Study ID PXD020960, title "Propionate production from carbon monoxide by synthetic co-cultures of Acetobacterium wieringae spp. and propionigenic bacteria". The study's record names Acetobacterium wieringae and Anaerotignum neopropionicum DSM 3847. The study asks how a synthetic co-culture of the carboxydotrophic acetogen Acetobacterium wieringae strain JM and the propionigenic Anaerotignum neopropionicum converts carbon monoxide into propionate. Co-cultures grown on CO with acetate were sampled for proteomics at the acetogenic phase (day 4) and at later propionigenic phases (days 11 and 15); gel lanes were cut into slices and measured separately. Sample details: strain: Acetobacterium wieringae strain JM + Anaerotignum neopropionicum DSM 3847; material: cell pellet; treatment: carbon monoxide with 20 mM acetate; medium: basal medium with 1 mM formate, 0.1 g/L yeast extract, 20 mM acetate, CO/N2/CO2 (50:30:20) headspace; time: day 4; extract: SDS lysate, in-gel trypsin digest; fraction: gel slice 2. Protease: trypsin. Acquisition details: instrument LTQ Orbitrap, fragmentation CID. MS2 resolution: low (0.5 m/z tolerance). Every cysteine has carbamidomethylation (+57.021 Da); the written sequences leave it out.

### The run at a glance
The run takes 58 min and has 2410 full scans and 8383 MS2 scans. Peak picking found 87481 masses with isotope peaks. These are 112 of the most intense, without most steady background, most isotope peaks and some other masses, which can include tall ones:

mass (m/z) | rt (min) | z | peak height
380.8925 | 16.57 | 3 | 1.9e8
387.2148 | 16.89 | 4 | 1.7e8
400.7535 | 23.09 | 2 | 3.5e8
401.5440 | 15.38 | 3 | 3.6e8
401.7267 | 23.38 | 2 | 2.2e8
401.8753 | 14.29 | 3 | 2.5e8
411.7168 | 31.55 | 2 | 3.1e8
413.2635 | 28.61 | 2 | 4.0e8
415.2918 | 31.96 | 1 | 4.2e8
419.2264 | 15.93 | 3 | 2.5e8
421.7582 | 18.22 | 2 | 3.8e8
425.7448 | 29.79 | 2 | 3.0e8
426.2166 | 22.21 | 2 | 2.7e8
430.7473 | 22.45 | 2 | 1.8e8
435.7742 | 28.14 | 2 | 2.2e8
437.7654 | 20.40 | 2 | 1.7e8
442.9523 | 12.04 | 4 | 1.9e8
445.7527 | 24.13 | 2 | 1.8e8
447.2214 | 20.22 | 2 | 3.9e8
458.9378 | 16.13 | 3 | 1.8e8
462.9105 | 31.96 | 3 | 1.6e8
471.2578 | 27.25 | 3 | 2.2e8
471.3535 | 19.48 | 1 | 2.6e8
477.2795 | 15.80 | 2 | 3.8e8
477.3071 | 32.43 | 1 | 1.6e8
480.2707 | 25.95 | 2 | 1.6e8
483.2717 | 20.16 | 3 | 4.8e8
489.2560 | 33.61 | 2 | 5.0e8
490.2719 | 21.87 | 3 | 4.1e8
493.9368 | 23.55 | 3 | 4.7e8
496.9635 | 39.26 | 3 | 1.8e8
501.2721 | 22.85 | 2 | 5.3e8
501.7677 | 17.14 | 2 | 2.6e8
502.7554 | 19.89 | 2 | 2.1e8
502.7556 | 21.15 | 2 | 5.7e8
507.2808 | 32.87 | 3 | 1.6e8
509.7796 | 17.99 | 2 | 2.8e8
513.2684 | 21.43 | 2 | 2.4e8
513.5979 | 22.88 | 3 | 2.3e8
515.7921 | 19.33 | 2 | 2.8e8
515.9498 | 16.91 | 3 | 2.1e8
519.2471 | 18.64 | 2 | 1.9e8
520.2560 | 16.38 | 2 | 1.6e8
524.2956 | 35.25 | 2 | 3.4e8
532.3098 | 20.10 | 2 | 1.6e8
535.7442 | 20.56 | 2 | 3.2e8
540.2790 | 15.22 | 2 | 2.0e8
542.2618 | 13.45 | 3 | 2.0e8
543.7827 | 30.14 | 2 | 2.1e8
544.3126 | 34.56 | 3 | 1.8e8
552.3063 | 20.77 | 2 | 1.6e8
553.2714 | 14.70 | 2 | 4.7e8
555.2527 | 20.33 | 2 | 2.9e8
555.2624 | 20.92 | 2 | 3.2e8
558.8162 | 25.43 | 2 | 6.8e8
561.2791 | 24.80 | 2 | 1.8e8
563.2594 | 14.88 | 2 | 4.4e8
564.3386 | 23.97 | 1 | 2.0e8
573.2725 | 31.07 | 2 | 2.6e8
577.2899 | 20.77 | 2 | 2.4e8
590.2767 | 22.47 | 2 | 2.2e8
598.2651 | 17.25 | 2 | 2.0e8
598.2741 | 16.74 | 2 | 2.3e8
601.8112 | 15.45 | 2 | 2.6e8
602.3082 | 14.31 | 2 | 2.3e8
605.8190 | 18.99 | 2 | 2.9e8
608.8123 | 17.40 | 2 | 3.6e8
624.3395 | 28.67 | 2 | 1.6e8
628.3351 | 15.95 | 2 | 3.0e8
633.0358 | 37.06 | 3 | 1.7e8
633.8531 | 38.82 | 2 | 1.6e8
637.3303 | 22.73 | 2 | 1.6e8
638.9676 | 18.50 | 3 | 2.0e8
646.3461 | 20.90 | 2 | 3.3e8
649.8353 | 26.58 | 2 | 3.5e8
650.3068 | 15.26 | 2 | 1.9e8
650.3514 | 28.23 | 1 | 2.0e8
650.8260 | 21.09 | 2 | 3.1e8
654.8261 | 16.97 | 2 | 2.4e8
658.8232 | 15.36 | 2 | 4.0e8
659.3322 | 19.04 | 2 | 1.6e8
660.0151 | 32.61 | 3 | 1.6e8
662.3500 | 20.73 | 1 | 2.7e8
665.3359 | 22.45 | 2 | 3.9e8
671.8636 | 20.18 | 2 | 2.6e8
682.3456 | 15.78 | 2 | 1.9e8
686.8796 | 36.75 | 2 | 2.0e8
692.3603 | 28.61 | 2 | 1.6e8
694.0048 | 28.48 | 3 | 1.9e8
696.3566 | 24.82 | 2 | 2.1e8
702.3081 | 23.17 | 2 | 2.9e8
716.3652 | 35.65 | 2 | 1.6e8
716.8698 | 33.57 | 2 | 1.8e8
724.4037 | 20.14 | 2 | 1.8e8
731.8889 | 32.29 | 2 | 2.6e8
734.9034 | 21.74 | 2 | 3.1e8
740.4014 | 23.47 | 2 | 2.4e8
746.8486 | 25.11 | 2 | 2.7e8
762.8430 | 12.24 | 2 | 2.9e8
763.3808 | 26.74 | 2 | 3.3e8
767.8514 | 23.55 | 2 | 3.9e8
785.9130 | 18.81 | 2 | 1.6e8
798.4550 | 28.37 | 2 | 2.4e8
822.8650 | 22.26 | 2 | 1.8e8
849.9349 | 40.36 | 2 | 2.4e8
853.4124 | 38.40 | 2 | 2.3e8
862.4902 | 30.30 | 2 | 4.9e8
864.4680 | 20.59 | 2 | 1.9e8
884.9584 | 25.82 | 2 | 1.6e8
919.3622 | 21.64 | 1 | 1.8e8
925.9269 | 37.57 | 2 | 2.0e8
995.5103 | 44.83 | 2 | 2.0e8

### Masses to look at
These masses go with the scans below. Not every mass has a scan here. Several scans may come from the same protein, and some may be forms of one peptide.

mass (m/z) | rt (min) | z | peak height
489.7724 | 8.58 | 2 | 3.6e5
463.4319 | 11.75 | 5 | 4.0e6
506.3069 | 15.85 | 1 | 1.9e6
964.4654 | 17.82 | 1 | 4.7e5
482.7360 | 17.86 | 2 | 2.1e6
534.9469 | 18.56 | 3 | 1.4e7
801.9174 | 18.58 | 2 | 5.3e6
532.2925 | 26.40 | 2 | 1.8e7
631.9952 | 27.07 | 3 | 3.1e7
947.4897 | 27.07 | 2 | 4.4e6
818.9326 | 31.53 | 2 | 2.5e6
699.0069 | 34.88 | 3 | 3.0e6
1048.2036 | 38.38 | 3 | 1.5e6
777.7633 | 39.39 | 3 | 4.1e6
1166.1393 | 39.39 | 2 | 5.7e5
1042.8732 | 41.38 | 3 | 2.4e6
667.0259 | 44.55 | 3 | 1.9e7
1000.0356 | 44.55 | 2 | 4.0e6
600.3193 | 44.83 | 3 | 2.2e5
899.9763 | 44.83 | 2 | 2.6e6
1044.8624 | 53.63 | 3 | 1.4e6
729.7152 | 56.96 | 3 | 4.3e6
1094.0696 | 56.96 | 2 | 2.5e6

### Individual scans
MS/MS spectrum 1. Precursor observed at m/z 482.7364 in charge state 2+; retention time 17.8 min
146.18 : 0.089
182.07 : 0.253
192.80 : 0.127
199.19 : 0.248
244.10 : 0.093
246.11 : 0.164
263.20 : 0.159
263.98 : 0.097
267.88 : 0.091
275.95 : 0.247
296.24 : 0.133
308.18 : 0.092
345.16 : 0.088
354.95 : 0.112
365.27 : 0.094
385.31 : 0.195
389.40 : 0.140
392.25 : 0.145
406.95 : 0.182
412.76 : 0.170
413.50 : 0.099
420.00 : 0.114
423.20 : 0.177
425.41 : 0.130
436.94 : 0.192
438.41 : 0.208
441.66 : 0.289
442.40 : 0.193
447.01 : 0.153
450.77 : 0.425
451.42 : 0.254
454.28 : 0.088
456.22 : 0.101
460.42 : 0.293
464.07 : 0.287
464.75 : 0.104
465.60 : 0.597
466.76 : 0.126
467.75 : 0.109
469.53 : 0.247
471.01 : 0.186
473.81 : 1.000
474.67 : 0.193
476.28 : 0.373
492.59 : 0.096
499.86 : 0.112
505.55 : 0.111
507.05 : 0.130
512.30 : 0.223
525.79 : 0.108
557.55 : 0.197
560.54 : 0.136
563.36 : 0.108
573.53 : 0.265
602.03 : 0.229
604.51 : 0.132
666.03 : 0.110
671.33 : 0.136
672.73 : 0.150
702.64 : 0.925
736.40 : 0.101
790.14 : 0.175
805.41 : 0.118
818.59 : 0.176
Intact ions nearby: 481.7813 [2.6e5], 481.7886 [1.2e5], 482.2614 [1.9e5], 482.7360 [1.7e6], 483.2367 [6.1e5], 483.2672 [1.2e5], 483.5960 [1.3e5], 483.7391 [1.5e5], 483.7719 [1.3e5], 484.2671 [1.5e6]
Assignment: DM[Oxidation]ELALEK (confidence 99%)
Fragment ions:
  263.20 b2+
  389.40 y3+
  392.25 b3+
  460.42 y4+
  473.81 prec-H2O++
  573.53 y5+
  671.33 b6-H2O+
  702.64 y6+
  818.59 b7+

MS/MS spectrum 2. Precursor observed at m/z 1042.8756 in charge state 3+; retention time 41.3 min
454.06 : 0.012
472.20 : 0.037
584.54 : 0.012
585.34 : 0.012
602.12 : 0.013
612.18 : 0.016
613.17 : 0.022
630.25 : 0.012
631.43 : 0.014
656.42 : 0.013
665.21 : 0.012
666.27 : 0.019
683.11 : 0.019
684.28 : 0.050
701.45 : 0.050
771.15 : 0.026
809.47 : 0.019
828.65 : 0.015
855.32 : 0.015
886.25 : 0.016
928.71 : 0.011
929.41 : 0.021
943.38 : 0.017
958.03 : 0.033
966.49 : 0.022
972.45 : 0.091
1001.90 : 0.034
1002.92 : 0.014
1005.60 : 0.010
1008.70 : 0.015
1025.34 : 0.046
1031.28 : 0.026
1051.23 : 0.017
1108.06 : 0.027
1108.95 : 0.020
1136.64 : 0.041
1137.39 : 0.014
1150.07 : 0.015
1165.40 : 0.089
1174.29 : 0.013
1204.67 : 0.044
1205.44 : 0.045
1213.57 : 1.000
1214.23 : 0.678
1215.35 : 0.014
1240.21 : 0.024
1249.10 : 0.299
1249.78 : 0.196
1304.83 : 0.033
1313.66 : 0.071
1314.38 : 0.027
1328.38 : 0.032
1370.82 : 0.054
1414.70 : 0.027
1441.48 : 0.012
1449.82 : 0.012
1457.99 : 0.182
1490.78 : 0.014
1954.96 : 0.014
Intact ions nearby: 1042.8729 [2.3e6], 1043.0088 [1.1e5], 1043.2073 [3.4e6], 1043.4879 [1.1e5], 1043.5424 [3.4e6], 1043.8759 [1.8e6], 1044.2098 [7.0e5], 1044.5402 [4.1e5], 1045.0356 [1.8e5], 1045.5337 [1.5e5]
Assignment: LVSSNEAPGGNVSGTTDMNPIKEQIDLLVK (confidence 99%)
Fragment ions:
  684.28 b7-NH3+
  701.45 b7+
  771.15 y13++
  958.03 y17++
  972.45 y28+++
  1001.90 y18++
  1108.06 y20++
  1136.64 y21++
  1165.40 y22++
  1204.67 y23-H2O++
  1213.57 y23++
  1240.21 y24-H2O++
  1249.10 y24++
  1304.83 y25-H2O++
  1313.66 y25++
  1328.38 b26++
  1414.70 y27++
  1457.99 y28++

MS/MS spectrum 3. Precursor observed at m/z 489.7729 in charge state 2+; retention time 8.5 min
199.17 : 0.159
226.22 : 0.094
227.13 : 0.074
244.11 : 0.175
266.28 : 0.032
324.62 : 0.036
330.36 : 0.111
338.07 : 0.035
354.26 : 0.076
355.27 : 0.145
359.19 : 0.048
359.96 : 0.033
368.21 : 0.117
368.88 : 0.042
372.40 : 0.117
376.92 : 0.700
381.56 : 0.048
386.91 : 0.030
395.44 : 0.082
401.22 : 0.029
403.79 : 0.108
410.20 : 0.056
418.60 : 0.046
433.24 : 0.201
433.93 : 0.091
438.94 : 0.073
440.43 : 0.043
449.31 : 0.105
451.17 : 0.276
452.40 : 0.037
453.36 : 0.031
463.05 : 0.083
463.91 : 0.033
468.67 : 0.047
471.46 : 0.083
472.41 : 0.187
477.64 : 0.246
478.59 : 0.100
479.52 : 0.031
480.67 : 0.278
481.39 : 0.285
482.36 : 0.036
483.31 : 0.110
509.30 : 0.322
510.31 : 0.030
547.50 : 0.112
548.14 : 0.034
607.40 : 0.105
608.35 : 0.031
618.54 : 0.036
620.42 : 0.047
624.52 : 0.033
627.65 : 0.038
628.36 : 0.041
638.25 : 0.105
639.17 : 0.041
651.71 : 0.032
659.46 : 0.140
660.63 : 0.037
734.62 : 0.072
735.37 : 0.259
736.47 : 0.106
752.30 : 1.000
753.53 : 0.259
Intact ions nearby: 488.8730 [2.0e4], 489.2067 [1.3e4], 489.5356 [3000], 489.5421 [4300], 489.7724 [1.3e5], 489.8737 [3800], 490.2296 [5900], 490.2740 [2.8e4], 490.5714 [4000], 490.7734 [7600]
Assignment: LINEHQPK (confidence 99%)
Fragment ions:
  199.17 a2+
  226.22 y2-H2O+
  244.11 y2+
  354.26 y3-H2O+
  355.27 y3-NH3+
  372.40 y3+
  376.92 y6++
  433.24 y7++
  480.67 prec-H2O++
  509.30 y4+
  510.31 y4+ M+1
  607.40 b5+
  608.35 b5+ M+1
  638.25 y5+
  639.17 y5+ M+1
  735.37 b6+
  736.47 b6+ M+1
  752.30 y6+

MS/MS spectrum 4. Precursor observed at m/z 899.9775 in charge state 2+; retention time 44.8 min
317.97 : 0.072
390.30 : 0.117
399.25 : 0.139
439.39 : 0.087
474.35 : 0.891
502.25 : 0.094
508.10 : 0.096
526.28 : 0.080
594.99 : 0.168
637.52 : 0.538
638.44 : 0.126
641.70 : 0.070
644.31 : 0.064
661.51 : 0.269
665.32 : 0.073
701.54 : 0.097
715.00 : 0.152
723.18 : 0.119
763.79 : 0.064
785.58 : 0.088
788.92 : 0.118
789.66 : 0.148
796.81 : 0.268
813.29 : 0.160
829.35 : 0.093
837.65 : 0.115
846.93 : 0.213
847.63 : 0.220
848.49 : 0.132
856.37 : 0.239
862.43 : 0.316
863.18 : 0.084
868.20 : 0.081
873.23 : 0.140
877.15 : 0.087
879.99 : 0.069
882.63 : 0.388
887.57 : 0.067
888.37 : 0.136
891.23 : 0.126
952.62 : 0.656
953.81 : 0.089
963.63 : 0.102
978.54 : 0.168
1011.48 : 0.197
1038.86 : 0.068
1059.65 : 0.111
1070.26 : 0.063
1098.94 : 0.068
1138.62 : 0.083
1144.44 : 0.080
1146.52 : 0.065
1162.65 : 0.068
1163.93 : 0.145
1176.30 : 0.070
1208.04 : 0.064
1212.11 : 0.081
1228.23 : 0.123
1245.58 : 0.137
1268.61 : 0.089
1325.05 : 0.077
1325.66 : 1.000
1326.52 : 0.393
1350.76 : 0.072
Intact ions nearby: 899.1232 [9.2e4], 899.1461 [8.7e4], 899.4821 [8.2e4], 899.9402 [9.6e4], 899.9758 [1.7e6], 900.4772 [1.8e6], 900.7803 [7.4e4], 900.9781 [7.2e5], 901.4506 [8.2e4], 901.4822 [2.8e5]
Assignment: VAFLTEKYPLYPGLMG (confidence 99%)
Fragment ions:
  474.35 y5+
  637.52 y6+
  638.44 y6+ M+1
  661.51 b6+
  789.66 b7+
  847.63 y8+
  848.49 y8+ M+1
  862.43 b15++
  891.23 prec-H2O++
  952.62 b8+
  953.81 b8+ M+1
  1138.62 y10+
  1162.65 b10+
  1325.66 b11+
  1326.52 b11+ M+1
  1350.76 y12-H2O+

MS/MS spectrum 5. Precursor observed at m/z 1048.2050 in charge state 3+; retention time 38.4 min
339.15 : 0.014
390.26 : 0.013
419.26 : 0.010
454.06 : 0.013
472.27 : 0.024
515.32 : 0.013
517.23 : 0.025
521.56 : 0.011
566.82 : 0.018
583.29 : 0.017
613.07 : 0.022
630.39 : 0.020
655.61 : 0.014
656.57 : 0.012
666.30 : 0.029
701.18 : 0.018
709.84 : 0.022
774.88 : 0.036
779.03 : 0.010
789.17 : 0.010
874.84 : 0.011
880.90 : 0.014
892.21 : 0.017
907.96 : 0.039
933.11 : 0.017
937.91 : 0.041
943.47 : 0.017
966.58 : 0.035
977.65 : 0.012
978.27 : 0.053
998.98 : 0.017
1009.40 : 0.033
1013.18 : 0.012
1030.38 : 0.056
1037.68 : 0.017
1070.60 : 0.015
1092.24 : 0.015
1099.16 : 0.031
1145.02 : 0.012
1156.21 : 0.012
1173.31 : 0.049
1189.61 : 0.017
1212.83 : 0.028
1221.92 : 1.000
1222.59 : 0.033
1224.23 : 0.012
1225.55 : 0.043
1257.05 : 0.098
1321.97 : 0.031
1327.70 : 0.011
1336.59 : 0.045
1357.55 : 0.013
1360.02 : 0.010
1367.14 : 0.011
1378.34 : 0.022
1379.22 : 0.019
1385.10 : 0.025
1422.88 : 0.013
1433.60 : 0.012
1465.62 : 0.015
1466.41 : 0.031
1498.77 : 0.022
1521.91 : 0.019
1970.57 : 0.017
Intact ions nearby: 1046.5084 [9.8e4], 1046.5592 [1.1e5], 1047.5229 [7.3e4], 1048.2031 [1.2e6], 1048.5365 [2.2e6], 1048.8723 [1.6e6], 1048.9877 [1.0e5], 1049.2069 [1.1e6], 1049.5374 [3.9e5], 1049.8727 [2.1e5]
Relative to scan 2, the neutral mass is about 15.99 Da heavier. Moved by the same mass, divided by the ion's charge: that scan's b26++ to 1336.59, y22++ to 1173.31, y24++ to 1257.05, y25++ to 1321.97.
Assignment: LVSSNEAPGGNVSGTTDM[Oxidation]NPIKEQIDLLVK (confidence 90%)
Fragment ions:
  472.27 y4+
  937.91 y16++
  1173.31 y22++
  1221.92 y23++ or b24++
  1257.05 y24++
  1321.97 y25++
  1336.59 b26++
  1498.77 b29++

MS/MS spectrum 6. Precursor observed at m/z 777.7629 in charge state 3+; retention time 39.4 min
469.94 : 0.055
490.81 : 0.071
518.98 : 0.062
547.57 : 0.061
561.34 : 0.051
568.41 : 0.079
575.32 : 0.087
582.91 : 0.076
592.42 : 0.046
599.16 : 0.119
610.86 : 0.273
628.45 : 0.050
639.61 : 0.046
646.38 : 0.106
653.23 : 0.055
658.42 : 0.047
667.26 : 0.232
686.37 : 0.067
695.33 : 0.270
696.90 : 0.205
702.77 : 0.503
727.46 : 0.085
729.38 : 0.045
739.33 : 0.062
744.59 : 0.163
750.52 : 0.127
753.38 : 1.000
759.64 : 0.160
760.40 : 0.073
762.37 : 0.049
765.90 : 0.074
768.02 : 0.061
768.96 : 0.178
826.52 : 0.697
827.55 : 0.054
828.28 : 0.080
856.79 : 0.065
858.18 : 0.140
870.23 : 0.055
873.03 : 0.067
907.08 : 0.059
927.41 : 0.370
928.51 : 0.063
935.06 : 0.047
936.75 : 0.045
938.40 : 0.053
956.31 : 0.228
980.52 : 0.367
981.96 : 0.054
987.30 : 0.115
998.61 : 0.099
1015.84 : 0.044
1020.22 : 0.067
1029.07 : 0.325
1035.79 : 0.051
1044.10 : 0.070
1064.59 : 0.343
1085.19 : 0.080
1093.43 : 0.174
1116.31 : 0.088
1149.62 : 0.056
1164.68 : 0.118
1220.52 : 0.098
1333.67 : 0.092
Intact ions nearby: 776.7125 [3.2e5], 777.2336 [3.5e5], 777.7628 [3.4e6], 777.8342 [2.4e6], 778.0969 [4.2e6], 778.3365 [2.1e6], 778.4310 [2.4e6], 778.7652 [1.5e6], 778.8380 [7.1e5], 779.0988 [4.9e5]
Assignment: FVSNKVDM[Oxidation]VLAIATPAAQAIAGK (confidence 99%)
Fragment ions:
  575.32 b10++
  610.86 b11++
  667.26 b12++
  702.77 b13++
  729.38 y8+
  744.59 b14-H2O++
  753.38 b14++
  826.52 y9+
  827.55 y9+ M+1
  873.03 b17++
  927.41 y10+
  928.51 y10+ M+1
  998.61 y11+
  1029.07 b20++
  1064.59 b21++
  1093.43 b22++
  1149.62 b10+
  1164.68 y13-H2O+
  1220.52 b11+
  1333.67 b12+

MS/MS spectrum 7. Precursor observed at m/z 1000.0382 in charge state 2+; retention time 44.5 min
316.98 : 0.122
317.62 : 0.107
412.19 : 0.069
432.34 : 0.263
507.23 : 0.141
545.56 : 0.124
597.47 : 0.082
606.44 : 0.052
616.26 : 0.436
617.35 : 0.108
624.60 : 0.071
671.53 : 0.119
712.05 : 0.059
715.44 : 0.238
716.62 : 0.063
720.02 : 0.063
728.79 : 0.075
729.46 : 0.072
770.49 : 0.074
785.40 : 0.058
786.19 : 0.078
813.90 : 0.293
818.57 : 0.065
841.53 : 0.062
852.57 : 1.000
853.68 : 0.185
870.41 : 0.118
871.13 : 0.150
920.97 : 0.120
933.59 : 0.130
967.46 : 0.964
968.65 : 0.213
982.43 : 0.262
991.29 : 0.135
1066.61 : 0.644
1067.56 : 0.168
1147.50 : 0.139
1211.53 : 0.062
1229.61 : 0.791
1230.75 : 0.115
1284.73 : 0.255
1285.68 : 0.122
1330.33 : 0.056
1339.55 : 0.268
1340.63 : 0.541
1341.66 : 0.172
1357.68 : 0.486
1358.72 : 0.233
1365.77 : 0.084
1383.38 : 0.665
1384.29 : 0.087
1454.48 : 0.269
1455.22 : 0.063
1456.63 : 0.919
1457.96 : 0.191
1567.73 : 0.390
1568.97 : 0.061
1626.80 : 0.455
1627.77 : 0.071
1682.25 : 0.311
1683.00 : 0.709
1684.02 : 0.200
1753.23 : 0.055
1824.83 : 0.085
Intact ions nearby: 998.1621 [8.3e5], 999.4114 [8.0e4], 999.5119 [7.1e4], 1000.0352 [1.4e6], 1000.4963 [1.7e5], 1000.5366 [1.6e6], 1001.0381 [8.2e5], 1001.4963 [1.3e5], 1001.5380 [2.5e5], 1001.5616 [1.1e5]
Assignment: SATIGIVQYVDHVALDAAR (confidence 99%)
Fragment ions:
  316.98 y3+
  412.19 b5-H2O+
  432.34 y4+
  545.56 y5+
  606.44 y11-H2O++
  616.26 y6+
  617.35 y6+ M+1
  624.60 b7-H2O+
  715.44 y7+
  716.62 y7+ M+1
  720.02 y13-H2O++
  728.79 y13++
  770.49 b8+
  785.40 y14++
  813.90 y15++
  852.57 y8+
  853.68 y8+ M+1
  870.41 y16++
  920.97 y17++
  933.59 b9+
  967.46 y9+
  968.65 y9+ M+1
  991.29 prec-H2O++
  1066.61 y10+
  1067.56 y10+ M+1
  1147.50 b11+
  1211.53 y11-H2O+
  1229.61 y11+
  1230.75 y11+ M+1
  1284.73 b12+
  1285.68 b12+ M+1
  1339.55 y12-H2O+
  1340.63 y12-NH3+
  1341.66 y12-NH3+ M+1
  1357.68 y12+
  1358.72 y12+ M+1
  1365.77 b13-H2O+
  1456.63 y13+
  1567.73 b15+
  1626.80 y15+
  1627.77 y15+ M+1
  1683.00 b16+
  1684.02 b16+ M+1
  1824.83 b18+

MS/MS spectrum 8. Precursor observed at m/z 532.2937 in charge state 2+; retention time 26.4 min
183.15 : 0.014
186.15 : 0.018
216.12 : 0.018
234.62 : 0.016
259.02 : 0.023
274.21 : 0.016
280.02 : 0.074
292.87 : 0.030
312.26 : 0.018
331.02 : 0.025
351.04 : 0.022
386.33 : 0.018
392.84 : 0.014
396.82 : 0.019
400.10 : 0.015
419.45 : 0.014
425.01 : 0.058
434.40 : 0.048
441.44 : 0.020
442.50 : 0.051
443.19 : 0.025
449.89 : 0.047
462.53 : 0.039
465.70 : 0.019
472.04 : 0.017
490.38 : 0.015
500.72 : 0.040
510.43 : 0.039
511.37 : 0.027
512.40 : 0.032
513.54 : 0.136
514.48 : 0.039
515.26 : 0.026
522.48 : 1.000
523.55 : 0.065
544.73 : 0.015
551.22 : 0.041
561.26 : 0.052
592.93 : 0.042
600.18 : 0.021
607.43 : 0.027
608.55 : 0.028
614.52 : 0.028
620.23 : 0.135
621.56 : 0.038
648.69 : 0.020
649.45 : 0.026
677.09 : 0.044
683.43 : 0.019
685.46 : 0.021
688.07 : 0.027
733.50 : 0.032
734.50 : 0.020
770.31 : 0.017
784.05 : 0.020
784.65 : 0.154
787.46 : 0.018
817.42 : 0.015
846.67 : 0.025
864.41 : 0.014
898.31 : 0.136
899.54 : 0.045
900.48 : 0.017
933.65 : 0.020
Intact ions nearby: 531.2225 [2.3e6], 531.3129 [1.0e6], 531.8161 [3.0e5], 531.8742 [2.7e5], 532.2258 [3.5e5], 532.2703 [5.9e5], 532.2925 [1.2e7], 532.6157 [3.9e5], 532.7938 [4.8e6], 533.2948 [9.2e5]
Assignment: no peptide assigned

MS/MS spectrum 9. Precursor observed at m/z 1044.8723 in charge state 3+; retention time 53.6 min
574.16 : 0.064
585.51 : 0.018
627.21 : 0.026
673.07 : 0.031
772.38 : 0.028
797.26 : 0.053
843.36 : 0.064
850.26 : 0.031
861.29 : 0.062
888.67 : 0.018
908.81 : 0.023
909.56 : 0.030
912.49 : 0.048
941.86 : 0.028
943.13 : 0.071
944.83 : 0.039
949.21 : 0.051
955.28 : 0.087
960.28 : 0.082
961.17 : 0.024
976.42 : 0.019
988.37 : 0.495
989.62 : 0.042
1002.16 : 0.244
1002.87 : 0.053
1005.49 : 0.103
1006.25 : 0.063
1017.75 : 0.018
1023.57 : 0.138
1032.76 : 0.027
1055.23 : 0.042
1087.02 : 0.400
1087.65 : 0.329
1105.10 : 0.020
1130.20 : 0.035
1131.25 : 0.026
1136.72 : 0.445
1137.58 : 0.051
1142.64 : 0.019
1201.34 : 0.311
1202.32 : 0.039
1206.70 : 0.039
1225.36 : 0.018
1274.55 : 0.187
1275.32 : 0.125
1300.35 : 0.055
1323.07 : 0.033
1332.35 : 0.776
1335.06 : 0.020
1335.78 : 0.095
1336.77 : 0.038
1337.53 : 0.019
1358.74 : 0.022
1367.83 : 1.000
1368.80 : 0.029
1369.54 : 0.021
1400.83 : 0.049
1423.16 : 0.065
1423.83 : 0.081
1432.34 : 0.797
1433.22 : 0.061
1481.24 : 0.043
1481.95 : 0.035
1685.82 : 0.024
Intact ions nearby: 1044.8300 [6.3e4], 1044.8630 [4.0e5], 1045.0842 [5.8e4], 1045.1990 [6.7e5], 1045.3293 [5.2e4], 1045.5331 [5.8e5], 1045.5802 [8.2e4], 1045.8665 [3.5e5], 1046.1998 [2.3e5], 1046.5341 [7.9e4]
Assignment: GLVEADM[Oxidation]EVVADAIEAALINKDM[Oxidation]ELALEK (confidence 90%)
Fragment ions:
  861.29 b8+
  908.81 y16++
  955.28 y26+++ or b19-H2O++
  960.28 b9+
  961.17 b9+ M+1
  988.37 y27+++
  1002.16 y18++
  1087.02 y20++
  1136.72 y21++
  1201.34 y22++
  1206.70 y10+
  1274.55 y23++
  1332.35 y24++
  1367.83 y25++
  1432.34 y26++
  1481.95 y27++
  1685.82 y15-H2O+

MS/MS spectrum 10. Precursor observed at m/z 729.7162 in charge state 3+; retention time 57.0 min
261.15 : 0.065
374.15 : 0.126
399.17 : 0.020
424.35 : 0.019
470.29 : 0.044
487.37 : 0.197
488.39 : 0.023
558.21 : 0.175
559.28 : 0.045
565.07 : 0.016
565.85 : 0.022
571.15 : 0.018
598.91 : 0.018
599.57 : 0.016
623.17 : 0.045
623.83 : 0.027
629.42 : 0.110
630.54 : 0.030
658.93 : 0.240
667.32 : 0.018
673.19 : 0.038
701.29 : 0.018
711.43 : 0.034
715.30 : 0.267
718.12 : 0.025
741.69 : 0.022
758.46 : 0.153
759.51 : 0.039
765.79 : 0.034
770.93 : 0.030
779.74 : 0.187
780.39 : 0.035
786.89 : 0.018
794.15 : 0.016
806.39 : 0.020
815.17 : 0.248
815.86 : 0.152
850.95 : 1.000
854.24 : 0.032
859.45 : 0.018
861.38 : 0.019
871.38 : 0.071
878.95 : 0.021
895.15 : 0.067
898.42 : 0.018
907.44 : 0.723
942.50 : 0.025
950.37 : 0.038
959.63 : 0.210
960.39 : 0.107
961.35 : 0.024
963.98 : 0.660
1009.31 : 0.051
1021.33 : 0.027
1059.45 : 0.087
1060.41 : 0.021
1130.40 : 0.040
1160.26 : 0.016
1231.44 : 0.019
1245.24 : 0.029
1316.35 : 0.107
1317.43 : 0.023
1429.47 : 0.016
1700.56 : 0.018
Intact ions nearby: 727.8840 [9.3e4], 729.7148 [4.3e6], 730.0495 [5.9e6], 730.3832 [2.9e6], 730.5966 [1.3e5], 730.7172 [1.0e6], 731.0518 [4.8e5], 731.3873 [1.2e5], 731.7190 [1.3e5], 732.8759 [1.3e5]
Relative to scan 9, this peptide measures about 945.47 Da lighter. Recurring here: that scan's b8+. Shifted by that mass, divided by the ion's charge: that scan's y10+ to 261.15 (y2+ here), y25++ to 895.15 (y17++ here), y26++ to 959.63 (y18++ here), y27++ to 1009.31 (y19++ here).
Assignment: GLVEADM[Oxidation]EVVADAIEAALINK (confidence 99%)
Fragment ions:
  261.15 y2+
  374.15 y3+
  399.17 b4+
  487.37 y4+
  488.39 y4+ M+1
  558.21 y5+
  559.28 y5+ M+1
  565.85 b11++
  623.17 b12++
  629.42 y6+
  630.54 y6+ M+1
  658.93 b13++
  715.30 b14++
  758.46 y7+
  759.51 y7+ M+1
  770.93 b15-H2O++
  779.74 b15++
  806.39 b16-H2O++
  815.17 b16++
  850.95 b17++
  861.38 b8+
  871.38 y8+
  895.15 y17++
  907.44 b18++
  942.50 y9+
  950.37 y18-H2O++
  959.63 y18++
  963.98 b19++
  1009.31 y19++
  1059.45 b10+
  1060.41 b10+ M+1
  1130.40 b11+
  1316.35 b13+
  1317.43 b13+ M+1

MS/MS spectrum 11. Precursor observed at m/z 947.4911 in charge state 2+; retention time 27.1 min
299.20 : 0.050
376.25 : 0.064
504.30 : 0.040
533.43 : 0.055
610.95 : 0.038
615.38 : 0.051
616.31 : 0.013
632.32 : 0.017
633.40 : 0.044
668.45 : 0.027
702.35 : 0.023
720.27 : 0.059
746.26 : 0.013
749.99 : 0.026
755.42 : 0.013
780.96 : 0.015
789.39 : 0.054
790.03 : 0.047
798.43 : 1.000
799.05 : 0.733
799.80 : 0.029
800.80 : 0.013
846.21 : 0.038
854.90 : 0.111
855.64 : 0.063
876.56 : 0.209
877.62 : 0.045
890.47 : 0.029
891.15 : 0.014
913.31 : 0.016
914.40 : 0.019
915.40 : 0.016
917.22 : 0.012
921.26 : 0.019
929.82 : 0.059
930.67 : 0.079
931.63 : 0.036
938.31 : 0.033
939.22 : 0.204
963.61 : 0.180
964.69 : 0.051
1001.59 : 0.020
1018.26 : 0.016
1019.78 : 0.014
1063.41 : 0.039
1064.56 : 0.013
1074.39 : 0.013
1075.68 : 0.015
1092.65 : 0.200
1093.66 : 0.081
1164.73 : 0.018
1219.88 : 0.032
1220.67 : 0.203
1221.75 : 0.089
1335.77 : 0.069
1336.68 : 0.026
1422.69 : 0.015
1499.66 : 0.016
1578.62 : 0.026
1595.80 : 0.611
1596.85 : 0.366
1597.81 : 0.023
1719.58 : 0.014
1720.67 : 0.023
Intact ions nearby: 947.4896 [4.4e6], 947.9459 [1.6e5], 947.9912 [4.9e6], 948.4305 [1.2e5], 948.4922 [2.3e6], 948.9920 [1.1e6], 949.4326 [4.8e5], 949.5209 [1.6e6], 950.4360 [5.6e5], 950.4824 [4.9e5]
Assignment: NAIPYDKESPFVTSGIR (confidence 99%)
Fragment ions:
  299.20 b3+
  533.43 y5+
  610.95 y11++
  615.38 y6-NH3+
  616.31 y6-NH3+ M+1
  668.45 y12++
  749.99 y13++
  798.43 y14++
  854.90 y15++
  876.56 y8+
  877.62 y8+ M+1
  890.47 y16++
  963.61 y9+
  964.69 y9+ M+1
  1092.65 y10+
  1093.66 y10+ M+1
  1220.67 y11+
  1221.75 y11+ M+1
  1335.77 y12+
  1336.68 y12+ M+1
  1595.80 y14+
  1596.85 y14+ M+1

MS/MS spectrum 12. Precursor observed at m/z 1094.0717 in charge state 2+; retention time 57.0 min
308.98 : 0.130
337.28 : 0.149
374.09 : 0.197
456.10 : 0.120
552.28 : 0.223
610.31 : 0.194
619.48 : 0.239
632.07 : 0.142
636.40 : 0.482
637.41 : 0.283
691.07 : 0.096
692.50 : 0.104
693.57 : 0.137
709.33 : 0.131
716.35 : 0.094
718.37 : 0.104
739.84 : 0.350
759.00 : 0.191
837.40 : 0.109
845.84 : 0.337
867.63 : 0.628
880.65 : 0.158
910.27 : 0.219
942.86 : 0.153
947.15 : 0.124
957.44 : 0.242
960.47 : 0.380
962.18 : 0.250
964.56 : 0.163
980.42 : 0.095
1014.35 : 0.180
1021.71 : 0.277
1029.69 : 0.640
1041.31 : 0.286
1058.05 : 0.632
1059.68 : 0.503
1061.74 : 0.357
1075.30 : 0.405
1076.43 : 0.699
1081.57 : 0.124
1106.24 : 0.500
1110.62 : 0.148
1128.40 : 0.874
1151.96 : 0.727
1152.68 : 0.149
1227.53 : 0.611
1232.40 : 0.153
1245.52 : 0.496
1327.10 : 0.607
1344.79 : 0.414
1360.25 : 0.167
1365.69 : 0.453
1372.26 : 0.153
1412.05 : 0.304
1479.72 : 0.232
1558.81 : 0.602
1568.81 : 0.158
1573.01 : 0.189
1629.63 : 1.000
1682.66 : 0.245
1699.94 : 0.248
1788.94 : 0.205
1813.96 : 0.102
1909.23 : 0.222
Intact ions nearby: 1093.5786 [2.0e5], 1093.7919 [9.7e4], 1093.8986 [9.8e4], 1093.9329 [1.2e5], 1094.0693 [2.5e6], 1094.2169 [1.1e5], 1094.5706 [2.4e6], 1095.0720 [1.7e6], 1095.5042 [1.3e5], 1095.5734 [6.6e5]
Assignment: GLVEADM[Oxidation]EVVADAIEAALINK (confidence 90%)
Fragment ions:
  374.09 y3+
  960.47 b9+
  1059.68 b10+
  1110.62 y11-H2O+
  1128.40 y11+
  1227.53 y12+
  1245.52 b12+
  1327.10 y13+
  1558.81 b15+
  1629.63 b16+
  1699.94 y16-H2O+
  1788.94 y17+
  1813.96 b18+

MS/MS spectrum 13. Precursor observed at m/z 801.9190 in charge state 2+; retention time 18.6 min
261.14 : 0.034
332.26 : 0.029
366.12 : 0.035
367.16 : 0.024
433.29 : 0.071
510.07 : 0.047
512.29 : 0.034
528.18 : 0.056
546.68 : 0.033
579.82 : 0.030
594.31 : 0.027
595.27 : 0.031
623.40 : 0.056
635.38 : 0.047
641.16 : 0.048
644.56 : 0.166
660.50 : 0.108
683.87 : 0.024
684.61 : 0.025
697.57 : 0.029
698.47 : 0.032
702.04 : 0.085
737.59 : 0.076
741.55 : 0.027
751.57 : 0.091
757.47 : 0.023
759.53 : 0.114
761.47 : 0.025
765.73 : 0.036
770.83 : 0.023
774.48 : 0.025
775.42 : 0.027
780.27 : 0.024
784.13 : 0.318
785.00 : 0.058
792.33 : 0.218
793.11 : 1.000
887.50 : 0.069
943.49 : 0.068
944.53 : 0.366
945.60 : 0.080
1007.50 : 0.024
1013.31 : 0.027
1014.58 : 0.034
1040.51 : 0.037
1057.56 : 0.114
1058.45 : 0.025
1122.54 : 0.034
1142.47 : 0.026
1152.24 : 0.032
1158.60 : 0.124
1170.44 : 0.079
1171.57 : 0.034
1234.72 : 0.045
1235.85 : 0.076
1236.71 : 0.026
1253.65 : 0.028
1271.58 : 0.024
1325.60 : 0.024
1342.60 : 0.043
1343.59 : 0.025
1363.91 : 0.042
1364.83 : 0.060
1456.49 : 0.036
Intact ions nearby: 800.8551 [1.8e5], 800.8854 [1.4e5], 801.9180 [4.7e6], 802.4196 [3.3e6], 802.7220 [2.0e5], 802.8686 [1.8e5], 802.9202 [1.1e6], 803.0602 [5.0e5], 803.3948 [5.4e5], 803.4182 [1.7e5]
Assignment: EADETLGKVNITANK (confidence 99%)
Fragment ions:
  261.14 y2+
  332.26 y3+
  433.29 y4+
  579.82 y11++
  641.16 b6-H2O+
  644.56 y12++
  660.50 y6+
  702.04 y13++
  737.59 y14++
  741.55 y7-H2O+
  759.53 y7+
  793.11 prec-H2O++
  887.50 y8+
  943.49 b9+
  944.53 y9+
  945.60 y9+ M+1
  1057.56 b10+ or y10+
  1158.60 y11+
  1170.44 b11+
  1171.57 b11+ M+1
  1253.65 b12-H2O+
  1271.58 b12+
  1325.60 b13-NH3+
  1342.60 b13+
  1343.59 b13+ M+1

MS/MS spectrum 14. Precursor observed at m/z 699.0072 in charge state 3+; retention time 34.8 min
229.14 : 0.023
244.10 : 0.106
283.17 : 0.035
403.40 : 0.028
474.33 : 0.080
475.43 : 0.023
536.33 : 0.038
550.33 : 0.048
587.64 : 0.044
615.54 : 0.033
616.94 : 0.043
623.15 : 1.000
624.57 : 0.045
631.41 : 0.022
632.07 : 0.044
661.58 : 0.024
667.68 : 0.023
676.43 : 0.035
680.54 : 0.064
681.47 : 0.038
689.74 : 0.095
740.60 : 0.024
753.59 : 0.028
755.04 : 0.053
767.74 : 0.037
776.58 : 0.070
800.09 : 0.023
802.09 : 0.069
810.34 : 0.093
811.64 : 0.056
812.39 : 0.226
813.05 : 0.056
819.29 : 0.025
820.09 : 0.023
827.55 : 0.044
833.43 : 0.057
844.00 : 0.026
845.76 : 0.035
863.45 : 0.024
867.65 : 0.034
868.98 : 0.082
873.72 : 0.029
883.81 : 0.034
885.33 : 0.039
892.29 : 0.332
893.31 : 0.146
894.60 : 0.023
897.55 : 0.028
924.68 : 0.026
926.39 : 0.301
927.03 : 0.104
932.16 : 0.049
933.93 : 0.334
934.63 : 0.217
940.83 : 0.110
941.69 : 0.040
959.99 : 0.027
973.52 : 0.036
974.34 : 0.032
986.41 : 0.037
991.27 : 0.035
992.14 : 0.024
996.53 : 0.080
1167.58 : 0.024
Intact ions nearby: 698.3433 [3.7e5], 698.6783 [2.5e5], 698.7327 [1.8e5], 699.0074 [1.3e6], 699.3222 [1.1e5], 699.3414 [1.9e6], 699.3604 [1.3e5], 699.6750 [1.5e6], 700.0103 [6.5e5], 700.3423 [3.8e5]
Assignment: FYGGCVHVDTIEQIAIDR as its M+2 isotope (confidence 90%)
Fragment ions:
  283.17 a2+
  403.40 y3+
  474.33 y4+
  475.43 y4+ M+1
  689.74 b12++
  755.04 y13++
  810.34 b14++
  863.45 y15++
  892.29 y16++
  959.99 b17++
  973.52 y17++

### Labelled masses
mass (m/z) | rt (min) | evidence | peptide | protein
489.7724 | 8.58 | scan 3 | LINEHQPK | glyA
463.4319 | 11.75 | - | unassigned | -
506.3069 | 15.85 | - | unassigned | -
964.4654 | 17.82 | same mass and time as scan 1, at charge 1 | DM[Oxidation]ELALEK | glyA
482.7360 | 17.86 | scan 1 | DM[Oxidation]ELALEK | glyA
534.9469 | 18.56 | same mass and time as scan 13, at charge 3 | EADETLGKVNITANK | glyA
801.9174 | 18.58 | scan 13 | EADETLGKVNITANK | glyA
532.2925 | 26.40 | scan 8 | unassigned | -
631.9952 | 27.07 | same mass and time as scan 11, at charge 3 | NAIPYDKESPFVTSGIR | glyA
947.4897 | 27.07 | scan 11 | NAIPYDKESPFVTSGIR | glyA
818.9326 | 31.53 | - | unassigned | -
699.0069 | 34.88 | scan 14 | FYGGCVHVDTIEQIAIDR as its M+2 isotope | glyA
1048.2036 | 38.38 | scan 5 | LVSSNEAPGGNVSGTTDM[Oxidation]NPIKEQIDLLVK | ABC transporter substrate-binding protein (A0A5D0WK49)
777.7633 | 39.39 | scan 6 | FVSNKVDM[Oxidation]VLAIATPAAQAIAGK | ABC transporter substrate-binding protein (A0A5D0WK49)
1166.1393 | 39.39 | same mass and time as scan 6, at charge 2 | FVSNKVDM[Oxidation]VLAIATPAAQAIAGK | ABC transporter substrate-binding protein (A0A5D0WK49)
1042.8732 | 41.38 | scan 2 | LVSSNEAPGGNVSGTTDMNPIKEQIDLLVK | ABC transporter substrate-binding protein (A0A5D0WK49)
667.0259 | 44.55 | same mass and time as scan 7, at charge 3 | SATIGIVQYVDHVALDAAR | ABC transporter substrate-binding protein (A0A5D0WK49)
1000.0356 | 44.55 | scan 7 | SATIGIVQYVDHVALDAAR | ABC transporter substrate-binding protein (A0A5D0WK49)
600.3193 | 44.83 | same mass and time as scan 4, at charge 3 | VAFLTEKYPLYPGLMG | glyA
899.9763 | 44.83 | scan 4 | VAFLTEKYPLYPGLMG | glyA
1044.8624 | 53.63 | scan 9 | GLVEADM[Oxidation]EVVADAIEAALINKDM[Oxidation]ELALEK | glyA
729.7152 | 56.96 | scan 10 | GLVEADM[Oxidation]EVVADAIEAALINK | glyA
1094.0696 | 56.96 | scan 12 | GLVEADM[Oxidation]EVVADAIEAALINK | glyA

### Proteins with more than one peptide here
- Scans 1, 3, 4, 9, 10, 11, 12, 13 and 14: 8 peptides of Serine hydroxymethyltransferase (glyA, A0A5D0WWH9). These scans cover residues 62-79, 160-167, 328-359 and 369-413 of its 413 residues.
- Scans 2, 5, 6 and 7: 3 peptides of ABC transporter substrate-binding protein (FXB42_13520, A0A5D0WK49). These scans cover residues 37-55, 94-116 and 135-164 of its 332 residues.